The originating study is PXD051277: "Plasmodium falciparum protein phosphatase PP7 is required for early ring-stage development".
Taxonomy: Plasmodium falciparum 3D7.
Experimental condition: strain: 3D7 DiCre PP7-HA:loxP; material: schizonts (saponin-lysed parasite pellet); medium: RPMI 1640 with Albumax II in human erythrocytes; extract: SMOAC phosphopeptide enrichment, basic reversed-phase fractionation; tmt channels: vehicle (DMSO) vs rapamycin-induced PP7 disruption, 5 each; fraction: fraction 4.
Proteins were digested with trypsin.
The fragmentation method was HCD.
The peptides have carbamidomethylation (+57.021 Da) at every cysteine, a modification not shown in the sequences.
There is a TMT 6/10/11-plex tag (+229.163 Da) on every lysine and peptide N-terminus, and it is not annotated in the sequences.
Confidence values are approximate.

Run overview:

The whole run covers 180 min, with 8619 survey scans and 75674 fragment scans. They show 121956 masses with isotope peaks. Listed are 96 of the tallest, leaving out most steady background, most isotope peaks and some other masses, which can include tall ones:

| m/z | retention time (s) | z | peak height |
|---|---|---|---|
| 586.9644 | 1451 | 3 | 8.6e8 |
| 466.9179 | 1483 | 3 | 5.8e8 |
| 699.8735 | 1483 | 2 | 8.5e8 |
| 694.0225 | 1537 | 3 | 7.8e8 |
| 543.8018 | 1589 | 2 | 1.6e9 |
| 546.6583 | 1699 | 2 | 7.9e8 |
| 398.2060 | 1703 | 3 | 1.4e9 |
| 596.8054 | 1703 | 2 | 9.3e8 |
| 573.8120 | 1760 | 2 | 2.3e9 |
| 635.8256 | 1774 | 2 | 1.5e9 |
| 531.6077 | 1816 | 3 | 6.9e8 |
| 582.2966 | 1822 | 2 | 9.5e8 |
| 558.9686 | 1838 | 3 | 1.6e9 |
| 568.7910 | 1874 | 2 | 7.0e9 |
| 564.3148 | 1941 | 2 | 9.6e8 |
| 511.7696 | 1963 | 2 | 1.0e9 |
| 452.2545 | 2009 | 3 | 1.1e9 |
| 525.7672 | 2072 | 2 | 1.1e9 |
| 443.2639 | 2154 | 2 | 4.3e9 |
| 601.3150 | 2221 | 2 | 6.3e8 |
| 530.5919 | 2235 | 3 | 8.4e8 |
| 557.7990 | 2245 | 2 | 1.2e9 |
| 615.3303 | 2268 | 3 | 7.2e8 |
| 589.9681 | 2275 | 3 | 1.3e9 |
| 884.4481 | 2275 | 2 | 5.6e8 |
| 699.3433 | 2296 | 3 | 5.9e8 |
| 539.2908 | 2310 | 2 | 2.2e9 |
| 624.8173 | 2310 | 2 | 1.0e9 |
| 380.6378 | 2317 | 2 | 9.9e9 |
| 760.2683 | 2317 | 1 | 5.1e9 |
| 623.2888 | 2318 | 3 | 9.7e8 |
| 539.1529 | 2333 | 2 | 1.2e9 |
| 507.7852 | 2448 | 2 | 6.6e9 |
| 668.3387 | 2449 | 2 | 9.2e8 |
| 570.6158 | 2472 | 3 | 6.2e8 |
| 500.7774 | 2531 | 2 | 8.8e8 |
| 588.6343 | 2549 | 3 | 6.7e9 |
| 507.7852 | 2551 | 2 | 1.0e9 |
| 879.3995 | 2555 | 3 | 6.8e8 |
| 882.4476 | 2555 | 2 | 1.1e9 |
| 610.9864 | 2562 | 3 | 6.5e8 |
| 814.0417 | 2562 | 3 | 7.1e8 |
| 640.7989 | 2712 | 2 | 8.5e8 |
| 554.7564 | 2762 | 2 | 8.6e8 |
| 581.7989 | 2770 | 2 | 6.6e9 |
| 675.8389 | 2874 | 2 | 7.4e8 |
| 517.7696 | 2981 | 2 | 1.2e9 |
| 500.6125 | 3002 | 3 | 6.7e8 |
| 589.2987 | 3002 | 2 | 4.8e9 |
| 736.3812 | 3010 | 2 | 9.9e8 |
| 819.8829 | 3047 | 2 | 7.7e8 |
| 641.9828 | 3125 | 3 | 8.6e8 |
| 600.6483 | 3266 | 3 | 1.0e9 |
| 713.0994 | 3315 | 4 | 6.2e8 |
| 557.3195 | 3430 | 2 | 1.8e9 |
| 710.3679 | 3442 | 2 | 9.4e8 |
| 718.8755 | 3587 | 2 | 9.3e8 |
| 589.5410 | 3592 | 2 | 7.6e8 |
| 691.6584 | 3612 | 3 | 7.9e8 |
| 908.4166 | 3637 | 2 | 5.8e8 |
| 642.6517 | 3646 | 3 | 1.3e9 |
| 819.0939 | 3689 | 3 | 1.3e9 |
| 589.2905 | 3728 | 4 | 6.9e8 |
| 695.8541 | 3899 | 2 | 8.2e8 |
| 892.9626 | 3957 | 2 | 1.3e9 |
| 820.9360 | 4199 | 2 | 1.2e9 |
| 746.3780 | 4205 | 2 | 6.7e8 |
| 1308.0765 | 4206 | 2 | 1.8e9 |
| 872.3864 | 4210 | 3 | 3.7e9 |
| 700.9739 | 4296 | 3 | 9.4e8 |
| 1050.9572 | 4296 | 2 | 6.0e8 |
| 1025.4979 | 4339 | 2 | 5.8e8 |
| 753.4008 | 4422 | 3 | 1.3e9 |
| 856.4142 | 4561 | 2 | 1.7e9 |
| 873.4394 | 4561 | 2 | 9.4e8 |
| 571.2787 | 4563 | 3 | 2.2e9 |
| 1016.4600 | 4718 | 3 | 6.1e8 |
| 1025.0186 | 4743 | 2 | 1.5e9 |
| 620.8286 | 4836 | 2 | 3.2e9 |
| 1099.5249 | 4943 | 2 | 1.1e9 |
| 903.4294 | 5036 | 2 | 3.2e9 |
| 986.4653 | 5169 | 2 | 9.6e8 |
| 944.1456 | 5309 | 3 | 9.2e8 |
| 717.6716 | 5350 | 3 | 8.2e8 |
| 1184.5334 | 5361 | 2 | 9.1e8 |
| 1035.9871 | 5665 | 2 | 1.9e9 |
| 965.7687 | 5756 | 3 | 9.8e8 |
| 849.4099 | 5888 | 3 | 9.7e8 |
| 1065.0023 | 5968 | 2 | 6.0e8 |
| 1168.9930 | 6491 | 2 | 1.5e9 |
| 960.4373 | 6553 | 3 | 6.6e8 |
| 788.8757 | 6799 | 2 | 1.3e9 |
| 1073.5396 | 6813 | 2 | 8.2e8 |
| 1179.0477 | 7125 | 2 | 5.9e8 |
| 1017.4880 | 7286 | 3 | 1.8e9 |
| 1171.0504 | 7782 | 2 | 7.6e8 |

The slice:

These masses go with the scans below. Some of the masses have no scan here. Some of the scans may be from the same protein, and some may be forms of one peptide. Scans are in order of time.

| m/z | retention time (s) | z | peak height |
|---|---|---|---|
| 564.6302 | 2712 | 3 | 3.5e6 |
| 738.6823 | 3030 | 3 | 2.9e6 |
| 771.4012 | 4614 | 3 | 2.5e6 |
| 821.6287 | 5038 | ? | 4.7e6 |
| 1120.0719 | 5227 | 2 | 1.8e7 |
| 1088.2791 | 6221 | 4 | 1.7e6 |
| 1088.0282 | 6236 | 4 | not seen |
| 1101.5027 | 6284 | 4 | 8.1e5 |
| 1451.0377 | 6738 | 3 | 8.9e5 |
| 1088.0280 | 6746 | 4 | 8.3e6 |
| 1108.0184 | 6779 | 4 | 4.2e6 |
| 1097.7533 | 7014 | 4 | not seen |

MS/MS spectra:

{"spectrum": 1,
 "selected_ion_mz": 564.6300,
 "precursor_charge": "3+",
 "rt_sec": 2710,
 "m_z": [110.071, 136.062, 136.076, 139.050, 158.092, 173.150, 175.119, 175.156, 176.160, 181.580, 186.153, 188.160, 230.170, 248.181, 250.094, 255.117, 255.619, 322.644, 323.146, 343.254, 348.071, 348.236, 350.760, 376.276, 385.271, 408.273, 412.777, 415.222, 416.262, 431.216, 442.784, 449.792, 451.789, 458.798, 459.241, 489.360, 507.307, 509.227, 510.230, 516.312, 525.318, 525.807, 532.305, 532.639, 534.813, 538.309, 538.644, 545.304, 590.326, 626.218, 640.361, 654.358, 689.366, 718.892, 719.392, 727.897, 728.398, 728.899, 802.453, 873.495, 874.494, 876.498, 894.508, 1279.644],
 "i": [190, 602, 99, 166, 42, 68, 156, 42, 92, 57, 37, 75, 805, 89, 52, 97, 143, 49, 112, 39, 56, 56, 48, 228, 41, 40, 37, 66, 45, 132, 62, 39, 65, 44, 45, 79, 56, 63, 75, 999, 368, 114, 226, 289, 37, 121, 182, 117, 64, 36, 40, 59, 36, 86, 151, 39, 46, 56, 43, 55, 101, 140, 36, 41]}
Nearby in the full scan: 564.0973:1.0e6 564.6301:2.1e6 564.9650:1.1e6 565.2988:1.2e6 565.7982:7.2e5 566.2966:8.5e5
Ions assigned:
175.119,y1 +R
416.262,y3 +QL
545.304,y4 +E
158.092,y1-NH3
136.076,Imm-Y
230.170,whole tag
Assignment: TKY[+79.9663]TDEQLR (45%)
Protein: Translation initiation factor eIF2B subunit epsilon (PF3D7_1213900, A0A144A0U7), if the peptide is right

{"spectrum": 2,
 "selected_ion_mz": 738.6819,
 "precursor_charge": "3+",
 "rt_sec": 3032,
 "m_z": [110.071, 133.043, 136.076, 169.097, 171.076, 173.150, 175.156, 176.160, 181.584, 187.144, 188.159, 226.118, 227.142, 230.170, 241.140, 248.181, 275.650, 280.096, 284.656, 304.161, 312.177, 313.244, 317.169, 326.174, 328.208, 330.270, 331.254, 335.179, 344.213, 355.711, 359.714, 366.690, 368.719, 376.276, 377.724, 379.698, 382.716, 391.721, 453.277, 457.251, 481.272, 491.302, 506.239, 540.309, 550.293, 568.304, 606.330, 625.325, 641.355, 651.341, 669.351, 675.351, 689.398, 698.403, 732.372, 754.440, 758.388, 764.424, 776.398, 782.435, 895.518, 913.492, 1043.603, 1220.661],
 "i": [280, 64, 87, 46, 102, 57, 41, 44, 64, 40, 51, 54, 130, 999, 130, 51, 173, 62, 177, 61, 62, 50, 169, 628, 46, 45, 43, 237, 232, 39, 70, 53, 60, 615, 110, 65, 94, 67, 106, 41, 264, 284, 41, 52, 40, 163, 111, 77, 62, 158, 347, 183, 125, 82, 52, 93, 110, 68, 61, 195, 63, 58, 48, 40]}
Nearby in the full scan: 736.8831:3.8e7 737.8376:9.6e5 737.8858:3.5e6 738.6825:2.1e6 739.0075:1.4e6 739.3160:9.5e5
Ions assigned:
376.276,y1 +K
491.302,y2 +D
606.330,y3 +D
344.213,b1 +N
481.272,b2 +H
241.140,b2^2
568.304,b3 +S
284.656,b3^2
669.351,b4 +T
335.179,b4^2
782.435,b5 +I
391.721,b5^2
895.518,b6 +L
675.351,y4-H3PO4
776.398,y5-H3PO4
550.293,b3-H2O
275.650,b3-H2O^2
651.341,b4-H2O
326.174,b4-H2O^2
764.424,b5-H2O
382.716,b5-H2O^2
453.277,a2
540.309,a3
641.355,a4
754.440,a5
110.071,Imm-H
230.170,whole tag
Assignment: NHSTILTDDNTS[+79.9663]DDK (90%) or NHSTILTDDNT[+79.9663]SDDK (5%)
Positional isomers that this scan does not fully resolve.
Protein: Translation initiation factor eIF2B subunit epsilon (PF3D7_1213900, A0A144A0U7)

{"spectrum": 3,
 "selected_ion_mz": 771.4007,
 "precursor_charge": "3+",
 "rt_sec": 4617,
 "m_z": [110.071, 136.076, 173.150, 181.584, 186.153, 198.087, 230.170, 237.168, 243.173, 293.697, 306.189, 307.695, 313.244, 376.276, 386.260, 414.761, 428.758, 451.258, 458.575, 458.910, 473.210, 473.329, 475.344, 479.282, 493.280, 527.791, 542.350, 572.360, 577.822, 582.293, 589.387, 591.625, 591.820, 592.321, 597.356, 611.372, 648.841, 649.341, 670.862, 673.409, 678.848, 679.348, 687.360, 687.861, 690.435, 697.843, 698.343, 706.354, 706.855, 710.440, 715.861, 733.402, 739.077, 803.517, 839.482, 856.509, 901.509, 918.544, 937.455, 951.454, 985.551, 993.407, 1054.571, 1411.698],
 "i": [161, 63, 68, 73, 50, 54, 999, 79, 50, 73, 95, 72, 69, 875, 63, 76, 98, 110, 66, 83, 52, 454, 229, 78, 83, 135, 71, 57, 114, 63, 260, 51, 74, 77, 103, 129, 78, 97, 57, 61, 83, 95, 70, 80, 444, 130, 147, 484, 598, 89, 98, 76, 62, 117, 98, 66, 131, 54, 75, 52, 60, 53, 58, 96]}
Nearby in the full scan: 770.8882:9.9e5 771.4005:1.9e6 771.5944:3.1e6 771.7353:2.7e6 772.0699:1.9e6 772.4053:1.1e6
Ions assigned:
376.276,y1 +K
475.344,y2 +V
589.387,y3 +N
690.435,y4 +T
803.517,y5 +I
918.544,y6 +D
243.173,b2^2 +VR
307.695,b3^2 +E
856.509,b5 +IE
428.758,b5^2
985.551,b6 +E
493.280,b6^2
572.360,y3-NH3
673.409,y4-NH3
451.258,y6-NH3^2
597.356,b3-NH3
710.440,b4-NH3
839.482,b5-NH3
1054.571,b7-H3PO4
527.791,b7-H3PO4^2
591.820,b8-H3PO4^2
648.841,b9-H3PO4^2
1411.698,b10-H3PO4
706.354,b10-H3PO4^2
230.170,whole tag
592.321,b8-H3PO4^2 M+1
649.341,b9-H3PO4^2 M+1
706.855,b10-H3PO4^2 M+1
Assignment: VREIEES[+79.9663]QNDITNVK (99%)
Protein: Translation initiation factor eIF2B subunit epsilon (PF3D7_1213900, A0A144A0U7)

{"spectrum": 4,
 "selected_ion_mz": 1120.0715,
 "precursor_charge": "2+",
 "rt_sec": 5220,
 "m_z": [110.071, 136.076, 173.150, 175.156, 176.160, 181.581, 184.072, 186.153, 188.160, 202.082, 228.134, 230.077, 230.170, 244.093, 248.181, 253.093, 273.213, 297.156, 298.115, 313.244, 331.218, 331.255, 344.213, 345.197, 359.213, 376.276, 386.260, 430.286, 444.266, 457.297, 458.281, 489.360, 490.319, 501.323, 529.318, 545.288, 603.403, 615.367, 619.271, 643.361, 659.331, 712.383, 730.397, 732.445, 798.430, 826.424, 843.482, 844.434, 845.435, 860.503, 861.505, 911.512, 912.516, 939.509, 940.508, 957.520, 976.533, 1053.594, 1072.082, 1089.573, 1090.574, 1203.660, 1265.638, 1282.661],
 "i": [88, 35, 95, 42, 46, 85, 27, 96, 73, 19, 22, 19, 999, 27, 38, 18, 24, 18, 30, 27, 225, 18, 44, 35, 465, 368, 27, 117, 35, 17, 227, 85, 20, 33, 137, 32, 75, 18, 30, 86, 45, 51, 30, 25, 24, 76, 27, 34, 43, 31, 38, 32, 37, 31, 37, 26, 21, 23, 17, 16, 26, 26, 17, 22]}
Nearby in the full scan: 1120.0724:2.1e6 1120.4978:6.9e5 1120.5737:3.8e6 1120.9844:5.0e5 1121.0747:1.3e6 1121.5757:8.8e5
Ions assigned:
376.276,y1 +K
489.360,y2 +I
603.403,y3 +N
732.445,y4 +E
860.503,y5 +Q
1089.573,y7 +ND
545.288,y7^2
359.213,b1 +E
458.281,b2 +V
529.318,b3 +A
643.361,b4 +N
843.482,y5-NH3
957.520,y6-H2O
712.383,b5-H3PO4
826.424,b6-H3PO4
939.509,b7-H3PO4
331.218,a1
430.286,a2
501.323,a3
615.367,a4
202.082,int ND-CO
228.134,int NI
230.077,int ND
244.093,int DQ
230.170,whole tag
940.508,b7-H3PO4 M+1
Assignment: EVANS[+79.9663]NILNDQENIK (99%)
Protein: Translation initiation factor eIF2B subunit epsilon (PF3D7_1213900, A0A144A0U7)

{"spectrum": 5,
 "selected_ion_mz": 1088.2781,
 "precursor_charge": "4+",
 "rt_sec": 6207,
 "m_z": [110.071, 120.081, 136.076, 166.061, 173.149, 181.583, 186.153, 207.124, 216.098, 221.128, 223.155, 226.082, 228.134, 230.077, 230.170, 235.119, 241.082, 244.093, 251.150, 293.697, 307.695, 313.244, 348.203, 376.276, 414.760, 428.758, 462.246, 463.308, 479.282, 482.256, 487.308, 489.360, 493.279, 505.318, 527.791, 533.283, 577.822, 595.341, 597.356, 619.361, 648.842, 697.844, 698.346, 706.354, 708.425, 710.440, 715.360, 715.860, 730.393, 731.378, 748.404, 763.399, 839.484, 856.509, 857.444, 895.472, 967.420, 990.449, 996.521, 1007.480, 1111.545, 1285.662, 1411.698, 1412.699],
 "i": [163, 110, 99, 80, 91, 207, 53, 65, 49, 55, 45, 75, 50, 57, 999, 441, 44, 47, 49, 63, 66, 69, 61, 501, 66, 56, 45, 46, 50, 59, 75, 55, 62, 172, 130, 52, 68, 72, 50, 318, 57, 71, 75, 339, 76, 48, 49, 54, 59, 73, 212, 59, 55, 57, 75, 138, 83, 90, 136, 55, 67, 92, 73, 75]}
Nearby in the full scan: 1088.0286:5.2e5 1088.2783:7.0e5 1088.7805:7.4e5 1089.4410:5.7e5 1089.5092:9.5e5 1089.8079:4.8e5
Ions assigned:
376.276,y1 +K
505.318,y2 +E
619.361,y3 +N
748.404,y4 +E
895.472,y5 +F
996.521,y6 +T
1111.545,y7 +D
307.695,b3^2 +VRE
856.509,b5 +IE
428.758,b5^2
493.279,b6^2 +E
487.308,y2-H2O
730.393,y4-H2O
731.378,y4-NH3
597.356,b3-NH3
710.440,b4-NH3
839.484,b5-NH3
527.791,b7-H3PO4^2
648.842,b9-H3PO4^2
1411.698,b10-H3PO4
706.354,b10-H3PO4^2
216.098,int TN
230.077,int ND
244.093,int QD
120.081,Imm-F
230.170,whole tag
1412.699,b10-H3PO4 M+1
Assignment: VREIEES[+79.9663]QNDITNVKEEDTIDNQDTFENEK as its M+1 isotope (90%)
Protein: Translation initiation factor eIF2B subunit epsilon (PF3D7_1213900, A0A144A0U7)

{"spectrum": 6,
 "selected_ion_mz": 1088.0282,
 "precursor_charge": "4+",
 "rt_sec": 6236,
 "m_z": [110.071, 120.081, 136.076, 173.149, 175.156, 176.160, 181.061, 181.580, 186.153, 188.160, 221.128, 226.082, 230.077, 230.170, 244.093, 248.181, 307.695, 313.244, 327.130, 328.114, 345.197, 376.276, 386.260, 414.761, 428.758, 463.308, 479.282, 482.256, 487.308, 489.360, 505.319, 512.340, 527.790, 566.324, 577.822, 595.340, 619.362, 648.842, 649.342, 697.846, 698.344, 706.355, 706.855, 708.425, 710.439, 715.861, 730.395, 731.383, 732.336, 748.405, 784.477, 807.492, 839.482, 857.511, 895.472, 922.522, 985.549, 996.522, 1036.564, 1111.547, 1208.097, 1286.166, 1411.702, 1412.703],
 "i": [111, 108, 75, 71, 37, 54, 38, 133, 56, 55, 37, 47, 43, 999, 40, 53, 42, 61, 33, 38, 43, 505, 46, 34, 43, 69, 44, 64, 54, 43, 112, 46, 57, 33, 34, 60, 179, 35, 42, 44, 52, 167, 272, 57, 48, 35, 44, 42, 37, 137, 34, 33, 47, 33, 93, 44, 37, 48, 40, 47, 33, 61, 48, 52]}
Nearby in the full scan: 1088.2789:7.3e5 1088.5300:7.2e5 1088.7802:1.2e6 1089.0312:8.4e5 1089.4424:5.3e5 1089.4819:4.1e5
Relative to scan 3, the neutral mass is about 2036.90 Da heavier. The peaks in common include that scan's b3^2, b5^2, b6 and y1.
Ions assigned:
376.276,y1 +K
505.319,y2 +E
619.362,y3 +N
748.405,y4 +E
895.472,y5 +F
996.522,y6 +T
1111.547,y7 +D
307.695,b3^2 +VRE
428.758,b5^2 +IE
985.549,b6 +E
487.308,y2-H2O
730.395,y4-H2O
731.383,y4-NH3
710.439,b4-NH3
839.482,b5-NH3
527.790,b7-H3PO4^2
648.842,b9-H3PO4^2
1411.702,b10-H3PO4
706.355,b10-H3PO4^2
120.081,Imm-F
230.170,whole tag
649.342,b9-H3PO4^2 M+1
706.855,b10-H3PO4^2 M+1
1412.703,b10-H3PO4 M+1
Assignment: VREIEES[+79.9663]QNDITNVKEEDTIDNQDTFENEK (90%)
Protein: Translation initiation factor eIF2B subunit epsilon (PF3D7_1213900, A0A144A0U7)

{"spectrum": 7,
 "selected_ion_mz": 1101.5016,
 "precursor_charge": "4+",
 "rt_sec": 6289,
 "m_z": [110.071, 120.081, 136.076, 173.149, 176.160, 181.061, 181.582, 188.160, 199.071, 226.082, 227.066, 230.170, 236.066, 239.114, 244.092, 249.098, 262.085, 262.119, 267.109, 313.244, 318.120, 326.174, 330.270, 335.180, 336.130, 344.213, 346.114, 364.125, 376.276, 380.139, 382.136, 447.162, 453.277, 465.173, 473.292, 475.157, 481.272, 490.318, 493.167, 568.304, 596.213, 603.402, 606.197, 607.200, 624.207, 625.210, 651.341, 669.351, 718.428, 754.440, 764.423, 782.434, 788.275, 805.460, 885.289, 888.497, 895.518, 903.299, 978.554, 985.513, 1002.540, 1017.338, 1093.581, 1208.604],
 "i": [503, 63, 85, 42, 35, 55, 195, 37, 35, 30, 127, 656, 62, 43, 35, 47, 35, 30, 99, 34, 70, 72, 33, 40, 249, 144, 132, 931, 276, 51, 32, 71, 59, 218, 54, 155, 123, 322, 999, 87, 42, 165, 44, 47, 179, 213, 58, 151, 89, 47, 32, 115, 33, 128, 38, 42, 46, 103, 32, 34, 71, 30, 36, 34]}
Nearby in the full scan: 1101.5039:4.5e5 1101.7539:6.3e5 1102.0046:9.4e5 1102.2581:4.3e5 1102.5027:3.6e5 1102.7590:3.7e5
Ions assigned:
376.276,y1 +K
490.318,y2 +N
603.402,y3 +I
718.428,y4 +D
805.460,y5 +S
344.213,b1 +N
481.272,b2 +H
568.304,b3 +S
669.351,b4 +T
335.180,b4^2
782.434,b5 +I
895.518,b6 +L
473.292,y2-NH3
888.497,y6-CH4SO
1002.540,y7-CH4SO
651.341,b4-H2O
326.174,b4-H2O^2
764.423,b5-H2O
978.554,b7-H3PO4
1093.581,b8-H3PO4
1208.604,b9-H3PO4
453.277,a2
754.440,a5
110.071,Imm-H
120.081,Imm-F
230.170,whole tag
Assignment: NHSTILT[+79.9663]DDNTS[+79.9663]DDKGAELFNEDSVNM[+15.9949]SDINK (25%) or NHSTILT[+79.9663]DDNTSDDKGAELFNEDS[+79.9663]VNM[+15.9949]SDINK (25%) or NHSTILT[+79.9663]DDNT[+79.9663]SDDKGAELFNEDSVNM[+15.9949]SDINK (15%) or NHSTILTDDNTS[+79.9663]DDKGAELFNEDS[+79.9663]VNM[+15.9949]SDINK (10%)
Positional isomers that this scan does not fully resolve.
Protein: Translation initiation factor eIF2B subunit epsilon (PF3D7_1213900, A0A144A0U7), if the peptide is right

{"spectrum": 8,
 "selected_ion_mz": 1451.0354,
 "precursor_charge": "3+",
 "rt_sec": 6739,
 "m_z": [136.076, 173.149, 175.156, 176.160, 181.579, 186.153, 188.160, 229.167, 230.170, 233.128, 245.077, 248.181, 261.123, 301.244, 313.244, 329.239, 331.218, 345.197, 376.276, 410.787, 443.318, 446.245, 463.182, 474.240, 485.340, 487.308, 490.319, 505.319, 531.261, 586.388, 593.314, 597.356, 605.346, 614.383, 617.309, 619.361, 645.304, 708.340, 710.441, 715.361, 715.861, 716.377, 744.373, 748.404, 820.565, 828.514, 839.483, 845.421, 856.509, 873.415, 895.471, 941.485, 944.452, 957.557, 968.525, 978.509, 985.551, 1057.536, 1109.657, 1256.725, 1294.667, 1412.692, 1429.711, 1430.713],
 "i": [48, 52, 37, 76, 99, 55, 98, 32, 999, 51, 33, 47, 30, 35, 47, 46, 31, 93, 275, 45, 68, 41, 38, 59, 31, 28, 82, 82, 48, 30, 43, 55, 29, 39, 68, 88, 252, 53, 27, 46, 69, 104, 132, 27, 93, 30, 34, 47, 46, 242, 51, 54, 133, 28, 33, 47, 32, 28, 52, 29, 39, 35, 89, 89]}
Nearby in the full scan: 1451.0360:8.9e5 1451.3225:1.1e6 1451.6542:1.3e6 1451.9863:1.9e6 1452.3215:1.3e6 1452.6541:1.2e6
Ions assigned:
376.276,y1 +K
505.319,y2 +E
619.361,y3 +N
748.404,y4 +E
895.471,y5 +F
329.239,b1 +V
485.340,b2 +R
614.383,b3 +E
856.509,b5 +IE
985.551,b6 +E
1429.711,b10
715.361,b10^2
487.308,y2-H2O
978.509,y6-H3PO4
597.356,b3-NH3
710.441,b4-NH3
839.483,b5-NH3
968.525,b6-NH3
1412.692,b10-NH3
301.244,a1
586.388,a3
828.514,a5
957.557,a6
230.170,whole tag
715.861,b10^2 M+1
1430.713,b10 M+1
Assignment: VREIEESQNDITNVKEEDTIDNQDT[+79.9663]FENEK as its M+2 isotope (75%) or VREIEESQNDITNVKEEDT[+79.9663]IDNQDTFENEK as its M+2 isotope (5%) or VREIEESQNDIT[+79.9663]NVKEEDTIDNQDTFENEK as its M+2 isotope (5%)
Positional isomers that this scan does not fully resolve.
Protein: Translation initiation factor eIF2B subunit epsilon (PF3D7_1213900, A0A144A0U7)

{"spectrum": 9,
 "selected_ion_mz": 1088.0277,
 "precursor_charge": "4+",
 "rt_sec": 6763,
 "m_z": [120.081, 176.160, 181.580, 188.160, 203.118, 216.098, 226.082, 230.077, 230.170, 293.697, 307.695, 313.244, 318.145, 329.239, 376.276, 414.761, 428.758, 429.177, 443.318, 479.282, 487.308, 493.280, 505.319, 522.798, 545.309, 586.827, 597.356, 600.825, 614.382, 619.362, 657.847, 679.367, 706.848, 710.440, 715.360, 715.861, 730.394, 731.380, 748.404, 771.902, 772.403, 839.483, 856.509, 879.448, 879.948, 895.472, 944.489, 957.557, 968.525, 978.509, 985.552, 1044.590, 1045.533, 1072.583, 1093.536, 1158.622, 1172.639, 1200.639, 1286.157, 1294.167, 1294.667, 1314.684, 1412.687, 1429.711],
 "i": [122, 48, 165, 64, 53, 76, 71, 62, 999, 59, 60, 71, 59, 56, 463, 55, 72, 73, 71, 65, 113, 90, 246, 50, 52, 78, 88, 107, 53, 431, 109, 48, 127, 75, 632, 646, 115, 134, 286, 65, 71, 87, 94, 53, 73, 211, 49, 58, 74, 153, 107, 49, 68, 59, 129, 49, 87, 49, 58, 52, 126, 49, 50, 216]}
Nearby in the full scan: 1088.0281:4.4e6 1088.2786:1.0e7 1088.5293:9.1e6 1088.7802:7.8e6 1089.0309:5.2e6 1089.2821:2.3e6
Same precursor as scan 6, but 9 min later. A modification may sit on another residue here, which would move the fragments between the two sites. Shared peaks include scan 6's b3^2, b5^2, b6, y1, y2, y3, y4 and y5.
Ions assigned:
376.276,y1 +K
505.319,y2 +E
619.362,y3 +N
748.404,y4 +E
895.472,y5 +F
329.239,b1 +V
614.382,b3 +RE
307.695,b3^2
856.509,b5 +IE
428.758,b5^2
985.552,b6 +E
493.280,b6^2
1072.583,b7 +S
1200.639,b8 +Q
600.825,b8^2
1314.684,b9 +N
657.847,b9^2
1429.711,b10 +D
715.360,b10^2
771.902,b11^2 +I
879.448,b13^2 +TN
1294.167,b18^2
487.308,y2-H2O
730.394,y4-H2O
731.380,y4-NH3
978.509,y6-H3PO4
1093.536,y7-H3PO4
597.356,b3-NH3
710.440,b4-NH3
839.483,b5-NH3
968.525,b6-NH3
1412.687,b10-NH3
706.848,b10-NH3^2
957.557,a6
1044.590,a7
216.098,int SQ
230.077,int ND
120.081,Imm-F
230.170,whole tag
715.861,b10^2 M+1
772.403,b11^2 M+1
879.948,b13^2 M+1
1294.667,b18^2 M+1
Assignment: VREIEESQNDITNVKEEDTIDNQDT[+79.9663]FENEK (98%)
Protein: Translation initiation factor eIF2B subunit epsilon (PF3D7_1213900, A0A144A0U7)

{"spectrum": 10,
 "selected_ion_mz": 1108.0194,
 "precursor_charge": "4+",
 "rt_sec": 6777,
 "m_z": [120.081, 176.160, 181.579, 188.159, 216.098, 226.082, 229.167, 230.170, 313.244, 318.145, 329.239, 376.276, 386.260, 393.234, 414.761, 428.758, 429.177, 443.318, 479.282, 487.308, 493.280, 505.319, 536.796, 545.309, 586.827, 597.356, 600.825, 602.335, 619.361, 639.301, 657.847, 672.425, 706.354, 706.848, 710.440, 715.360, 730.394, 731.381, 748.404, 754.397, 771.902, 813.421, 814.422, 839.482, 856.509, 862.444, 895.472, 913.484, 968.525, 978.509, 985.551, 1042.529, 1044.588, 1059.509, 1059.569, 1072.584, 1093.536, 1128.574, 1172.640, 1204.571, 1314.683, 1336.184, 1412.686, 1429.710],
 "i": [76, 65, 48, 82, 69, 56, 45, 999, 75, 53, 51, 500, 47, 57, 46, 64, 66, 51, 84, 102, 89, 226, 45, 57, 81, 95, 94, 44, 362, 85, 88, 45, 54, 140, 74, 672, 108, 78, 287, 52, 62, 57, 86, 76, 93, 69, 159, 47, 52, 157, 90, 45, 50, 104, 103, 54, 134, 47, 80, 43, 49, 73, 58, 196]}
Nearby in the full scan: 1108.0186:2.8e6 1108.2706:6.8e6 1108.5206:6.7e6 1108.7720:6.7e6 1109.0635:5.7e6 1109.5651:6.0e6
Compared with scan 6, this peptide measures about 79.96 Da heavier. The peaks in common include that scan's b5^2, b6, y1, y2, y3, y4 and y5.
Ions assigned:
376.276,y1 +K
505.319,y2 +E
619.361,y3 +N
748.404,y4 +E
895.472,y5 +F
329.239,b1 +V
856.509,b5
428.758,b5^2
985.551,b6 +E
493.280,b6^2
1072.584,b7 +S
536.796,b7^2
600.825,b8^2 +Q
1314.683,b9 +N
657.847,b9^2
1429.710,b10 +D
715.360,b10^2
771.902,b11^2 +I
487.308,y2-H2O
602.335,y3-NH3
730.394,y4-H2O
731.381,y4-NH3
978.509,y6-H3PO4
1093.536,y7-H3PO4
597.356,b3-NH3
710.440,b4-NH3
839.482,b5-NH3
968.525,b6-NH3
1412.686,b10-NH3
706.354,b10-H2O^2
706.848,b10-NH3^2
813.421,b12-H3PO4^2
1044.588,a7
216.098,int SQ
120.081,Imm-F
230.170,whole tag
Assignment: VREIEESQNDIT[+79.9663]NVKEEDTIDNQDT[+79.9663]FENEK (80%) or VREIEESQNDITNVKEEDT[+79.9663]IDNQDT[+79.9663]FENEK (15%)
Positional isomers that this scan does not fully resolve.
Protein: Translation initiation factor eIF2B subunit epsilon (PF3D7_1213900, A0A144A0U7)

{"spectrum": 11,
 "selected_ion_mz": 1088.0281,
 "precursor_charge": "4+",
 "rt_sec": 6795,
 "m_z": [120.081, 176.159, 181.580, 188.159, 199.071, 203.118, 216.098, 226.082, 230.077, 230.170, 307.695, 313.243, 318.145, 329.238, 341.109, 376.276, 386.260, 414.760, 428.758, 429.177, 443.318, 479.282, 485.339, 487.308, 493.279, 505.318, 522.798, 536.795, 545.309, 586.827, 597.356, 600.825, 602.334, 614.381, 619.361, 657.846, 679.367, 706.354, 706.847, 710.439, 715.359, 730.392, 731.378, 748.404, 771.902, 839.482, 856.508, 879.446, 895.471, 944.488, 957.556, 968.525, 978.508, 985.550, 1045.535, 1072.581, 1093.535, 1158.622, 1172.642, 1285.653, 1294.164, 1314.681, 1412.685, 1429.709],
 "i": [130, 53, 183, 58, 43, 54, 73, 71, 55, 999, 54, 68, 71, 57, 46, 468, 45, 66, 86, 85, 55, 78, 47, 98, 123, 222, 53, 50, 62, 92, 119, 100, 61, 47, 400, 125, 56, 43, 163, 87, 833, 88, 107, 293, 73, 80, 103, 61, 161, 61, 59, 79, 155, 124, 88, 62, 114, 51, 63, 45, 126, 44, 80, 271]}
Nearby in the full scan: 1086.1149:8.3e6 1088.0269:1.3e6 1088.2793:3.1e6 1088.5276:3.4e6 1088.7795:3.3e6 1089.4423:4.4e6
The same precursor as scan 6, but 9 min later. A modification may sit on another residue here, which would move the fragments between the two sites. Recurring here: that scan's b3^2, b5^2, b6, y1, y2, y3, y4 and y5.
Ions assigned:
376.276,y1 +K
505.318,y2 +E
619.361,y3 +N
748.404,y4 +E
895.471,y5 +F
329.238,b1 +V
485.339,b2 +R
614.381,b3 +E
307.695,b3^2
856.508,b5 +IE
428.758,b5^2
985.550,b6 +E
493.279,b6^2
1072.581,b7 +S
536.795,b7^2
600.825,b8^2 +Q
1314.681,b9 +N
657.846,b9^2
1429.709,b10 +D
715.359,b10^2
771.902,b11^2 +I
879.446,b13^2 +TN
1294.164,b18^2
487.308,y2-H2O
602.334,y3-NH3
730.392,y4-H2O
731.378,y4-NH3
978.508,y6-H3PO4
1093.535,y7-H3PO4
597.356,b3-NH3
710.439,b4-NH3
839.482,b5-NH3
968.525,b6-NH3
1412.685,b10-NH3
706.354,b10-H2O^2
706.847,b10-NH3^2
1285.653,b18-NH3^2
957.556,a6
216.098,int SQ
230.077,int ND
120.081,Imm-F
230.170,whole tag
Assignment: VREIEESQNDITNVKEEDTIDNQDT[+79.9663]FENEK (95%)
Protein: Translation initiation factor eIF2B subunit epsilon (PF3D7_1213900, A0A144A0U7)

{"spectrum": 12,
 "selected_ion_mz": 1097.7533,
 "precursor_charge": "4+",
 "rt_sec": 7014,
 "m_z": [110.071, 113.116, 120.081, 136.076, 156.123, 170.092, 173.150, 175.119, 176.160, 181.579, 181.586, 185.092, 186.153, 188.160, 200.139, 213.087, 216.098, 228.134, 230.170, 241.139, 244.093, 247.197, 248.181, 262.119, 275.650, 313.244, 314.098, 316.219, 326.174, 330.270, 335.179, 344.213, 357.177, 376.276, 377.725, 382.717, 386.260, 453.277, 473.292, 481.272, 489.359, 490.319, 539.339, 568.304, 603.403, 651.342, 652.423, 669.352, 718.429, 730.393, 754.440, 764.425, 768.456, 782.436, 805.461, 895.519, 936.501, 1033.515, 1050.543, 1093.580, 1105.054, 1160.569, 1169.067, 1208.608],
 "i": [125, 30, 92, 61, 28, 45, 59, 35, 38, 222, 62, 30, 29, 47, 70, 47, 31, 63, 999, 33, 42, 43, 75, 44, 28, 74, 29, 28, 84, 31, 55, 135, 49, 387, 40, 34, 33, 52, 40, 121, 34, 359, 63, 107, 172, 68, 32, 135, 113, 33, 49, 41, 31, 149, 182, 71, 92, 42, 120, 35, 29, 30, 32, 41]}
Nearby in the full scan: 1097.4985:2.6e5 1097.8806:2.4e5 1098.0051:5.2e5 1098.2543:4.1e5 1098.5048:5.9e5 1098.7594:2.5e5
Ions assigned:
376.276,y1 +K
490.319,y2 +N
603.403,y3 +I
718.429,y4 +D
805.461,y5 +S
936.501,y6 +M
1050.543,y7 +N
344.213,b1 +N
481.272,b2 +H
241.139,b2^2
568.304,b3 +S
669.352,b4 +T
335.179,b4^2
782.436,b5 +I
895.519,b6 +L
473.292,y2-NH3
1033.515,y7-NH3
275.650,b3-H2O^2
651.342,b4-H2O
326.174,b4-H2O^2
764.425,b5-H2O
382.717,b5-H2O^2
1093.580,b8-H3PO4
1208.608,b9-H3PO4
316.219,a1
453.277,a2
754.440,a5
200.139,int IN-CO
216.098,int NT
228.134,int IN
244.093,int NE
262.119,int FN
110.071,Imm-H
120.081,Imm-F
230.170,whole tag
Assignment: NHSTILT[+79.9663]DDNTS[+79.9663]DDKGAELFNEDSVNMSDINK as its M+1 isotope (30%) or NHSTILT[+79.9663]DDNT[+79.9663]SDDKGAELFNEDSVNMSDINK as its M+1 isotope (25%) or NHSTILT[+79.9663]DDNTSDDKGAELFNEDS[+79.9663]VNMSDINK as its M+1 isotope (20%)
Positional isomers that this scan does not fully resolve.
Protein: Translation initiation factor eIF2B subunit epsilon (PF3D7_1213900, A0A144A0U7), if the peptide is right

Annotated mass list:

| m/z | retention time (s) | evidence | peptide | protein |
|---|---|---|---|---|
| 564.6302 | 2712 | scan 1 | TKY[+79.9663]TDEQLR (only a guess) | Translation initiation factor eIF2B subunit epsilon (A0A144A0U7), if the peptide is right |
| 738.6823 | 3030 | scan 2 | NHSTILTDDNTS[+79.9663]DDK (site uncertain) | Translation initiation factor eIF2B subunit epsilon (A0A144A0U7) |
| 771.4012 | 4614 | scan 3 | VREIEES[+79.9663]QNDITNVK | Translation initiation factor eIF2B subunit epsilon (A0A144A0U7) |
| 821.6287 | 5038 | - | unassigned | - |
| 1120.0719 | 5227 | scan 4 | EVANS[+79.9663]NILNDQENIK | Translation initiation factor eIF2B subunit epsilon (A0A144A0U7) |
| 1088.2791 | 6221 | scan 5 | VREIEES[+79.9663]QNDITNVKEEDTIDNQDTFENEK as its M+1 isotope | Translation initiation factor eIF2B subunit epsilon (A0A144A0U7) |
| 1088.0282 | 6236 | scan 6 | VREIEES[+79.9663]QNDITNVKEEDTIDNQDTFENEK | Translation initiation factor eIF2B subunit epsilon (A0A144A0U7) |
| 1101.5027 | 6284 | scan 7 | NHSTILT[+79.9663]DDNTS[+79.9663]DDKGAELFNEDSVNM[+15.9949]SDINK (only a guess) | Translation initiation factor eIF2B subunit epsilon (A0A144A0U7), if the peptide is right |
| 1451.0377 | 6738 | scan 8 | VREIEESQNDITNVKEEDTIDNQDT[+79.9663]FENEK as its M+2 isotope (site uncertain) | Translation initiation factor eIF2B subunit epsilon (A0A144A0U7) |
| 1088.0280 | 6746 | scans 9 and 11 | VREIEESQNDITNVKEEDTIDNQDT[+79.9663]FENEK | Translation initiation factor eIF2B subunit epsilon (A0A144A0U7) |
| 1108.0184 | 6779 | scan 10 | VREIEESQNDIT[+79.9663]NVKEEDTIDNQDT[+79.9663]FENEK (site uncertain) | Translation initiation factor eIF2B subunit epsilon (A0A144A0U7) |
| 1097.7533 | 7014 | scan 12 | NHSTILT[+79.9663]DDNTS[+79.9663]DDKGAELFNEDSVNMSDINK as its M+1 isotope (only a guess) | Translation initiation factor eIF2B subunit epsilon (A0A144A0U7), if the peptide is right |

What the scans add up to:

- Scans 2, 3, 4, 5, 6, 8, 9, 10 and 11: 4 peptides of Translation initiation factor eIF2B subunit epsilon (PF3D7_1213900, A0A144A0U7). These scans cover residues 665-694, 725-739 and 930-944 of its 1137 residues. Scans 1, 7 and 12 may belong here too.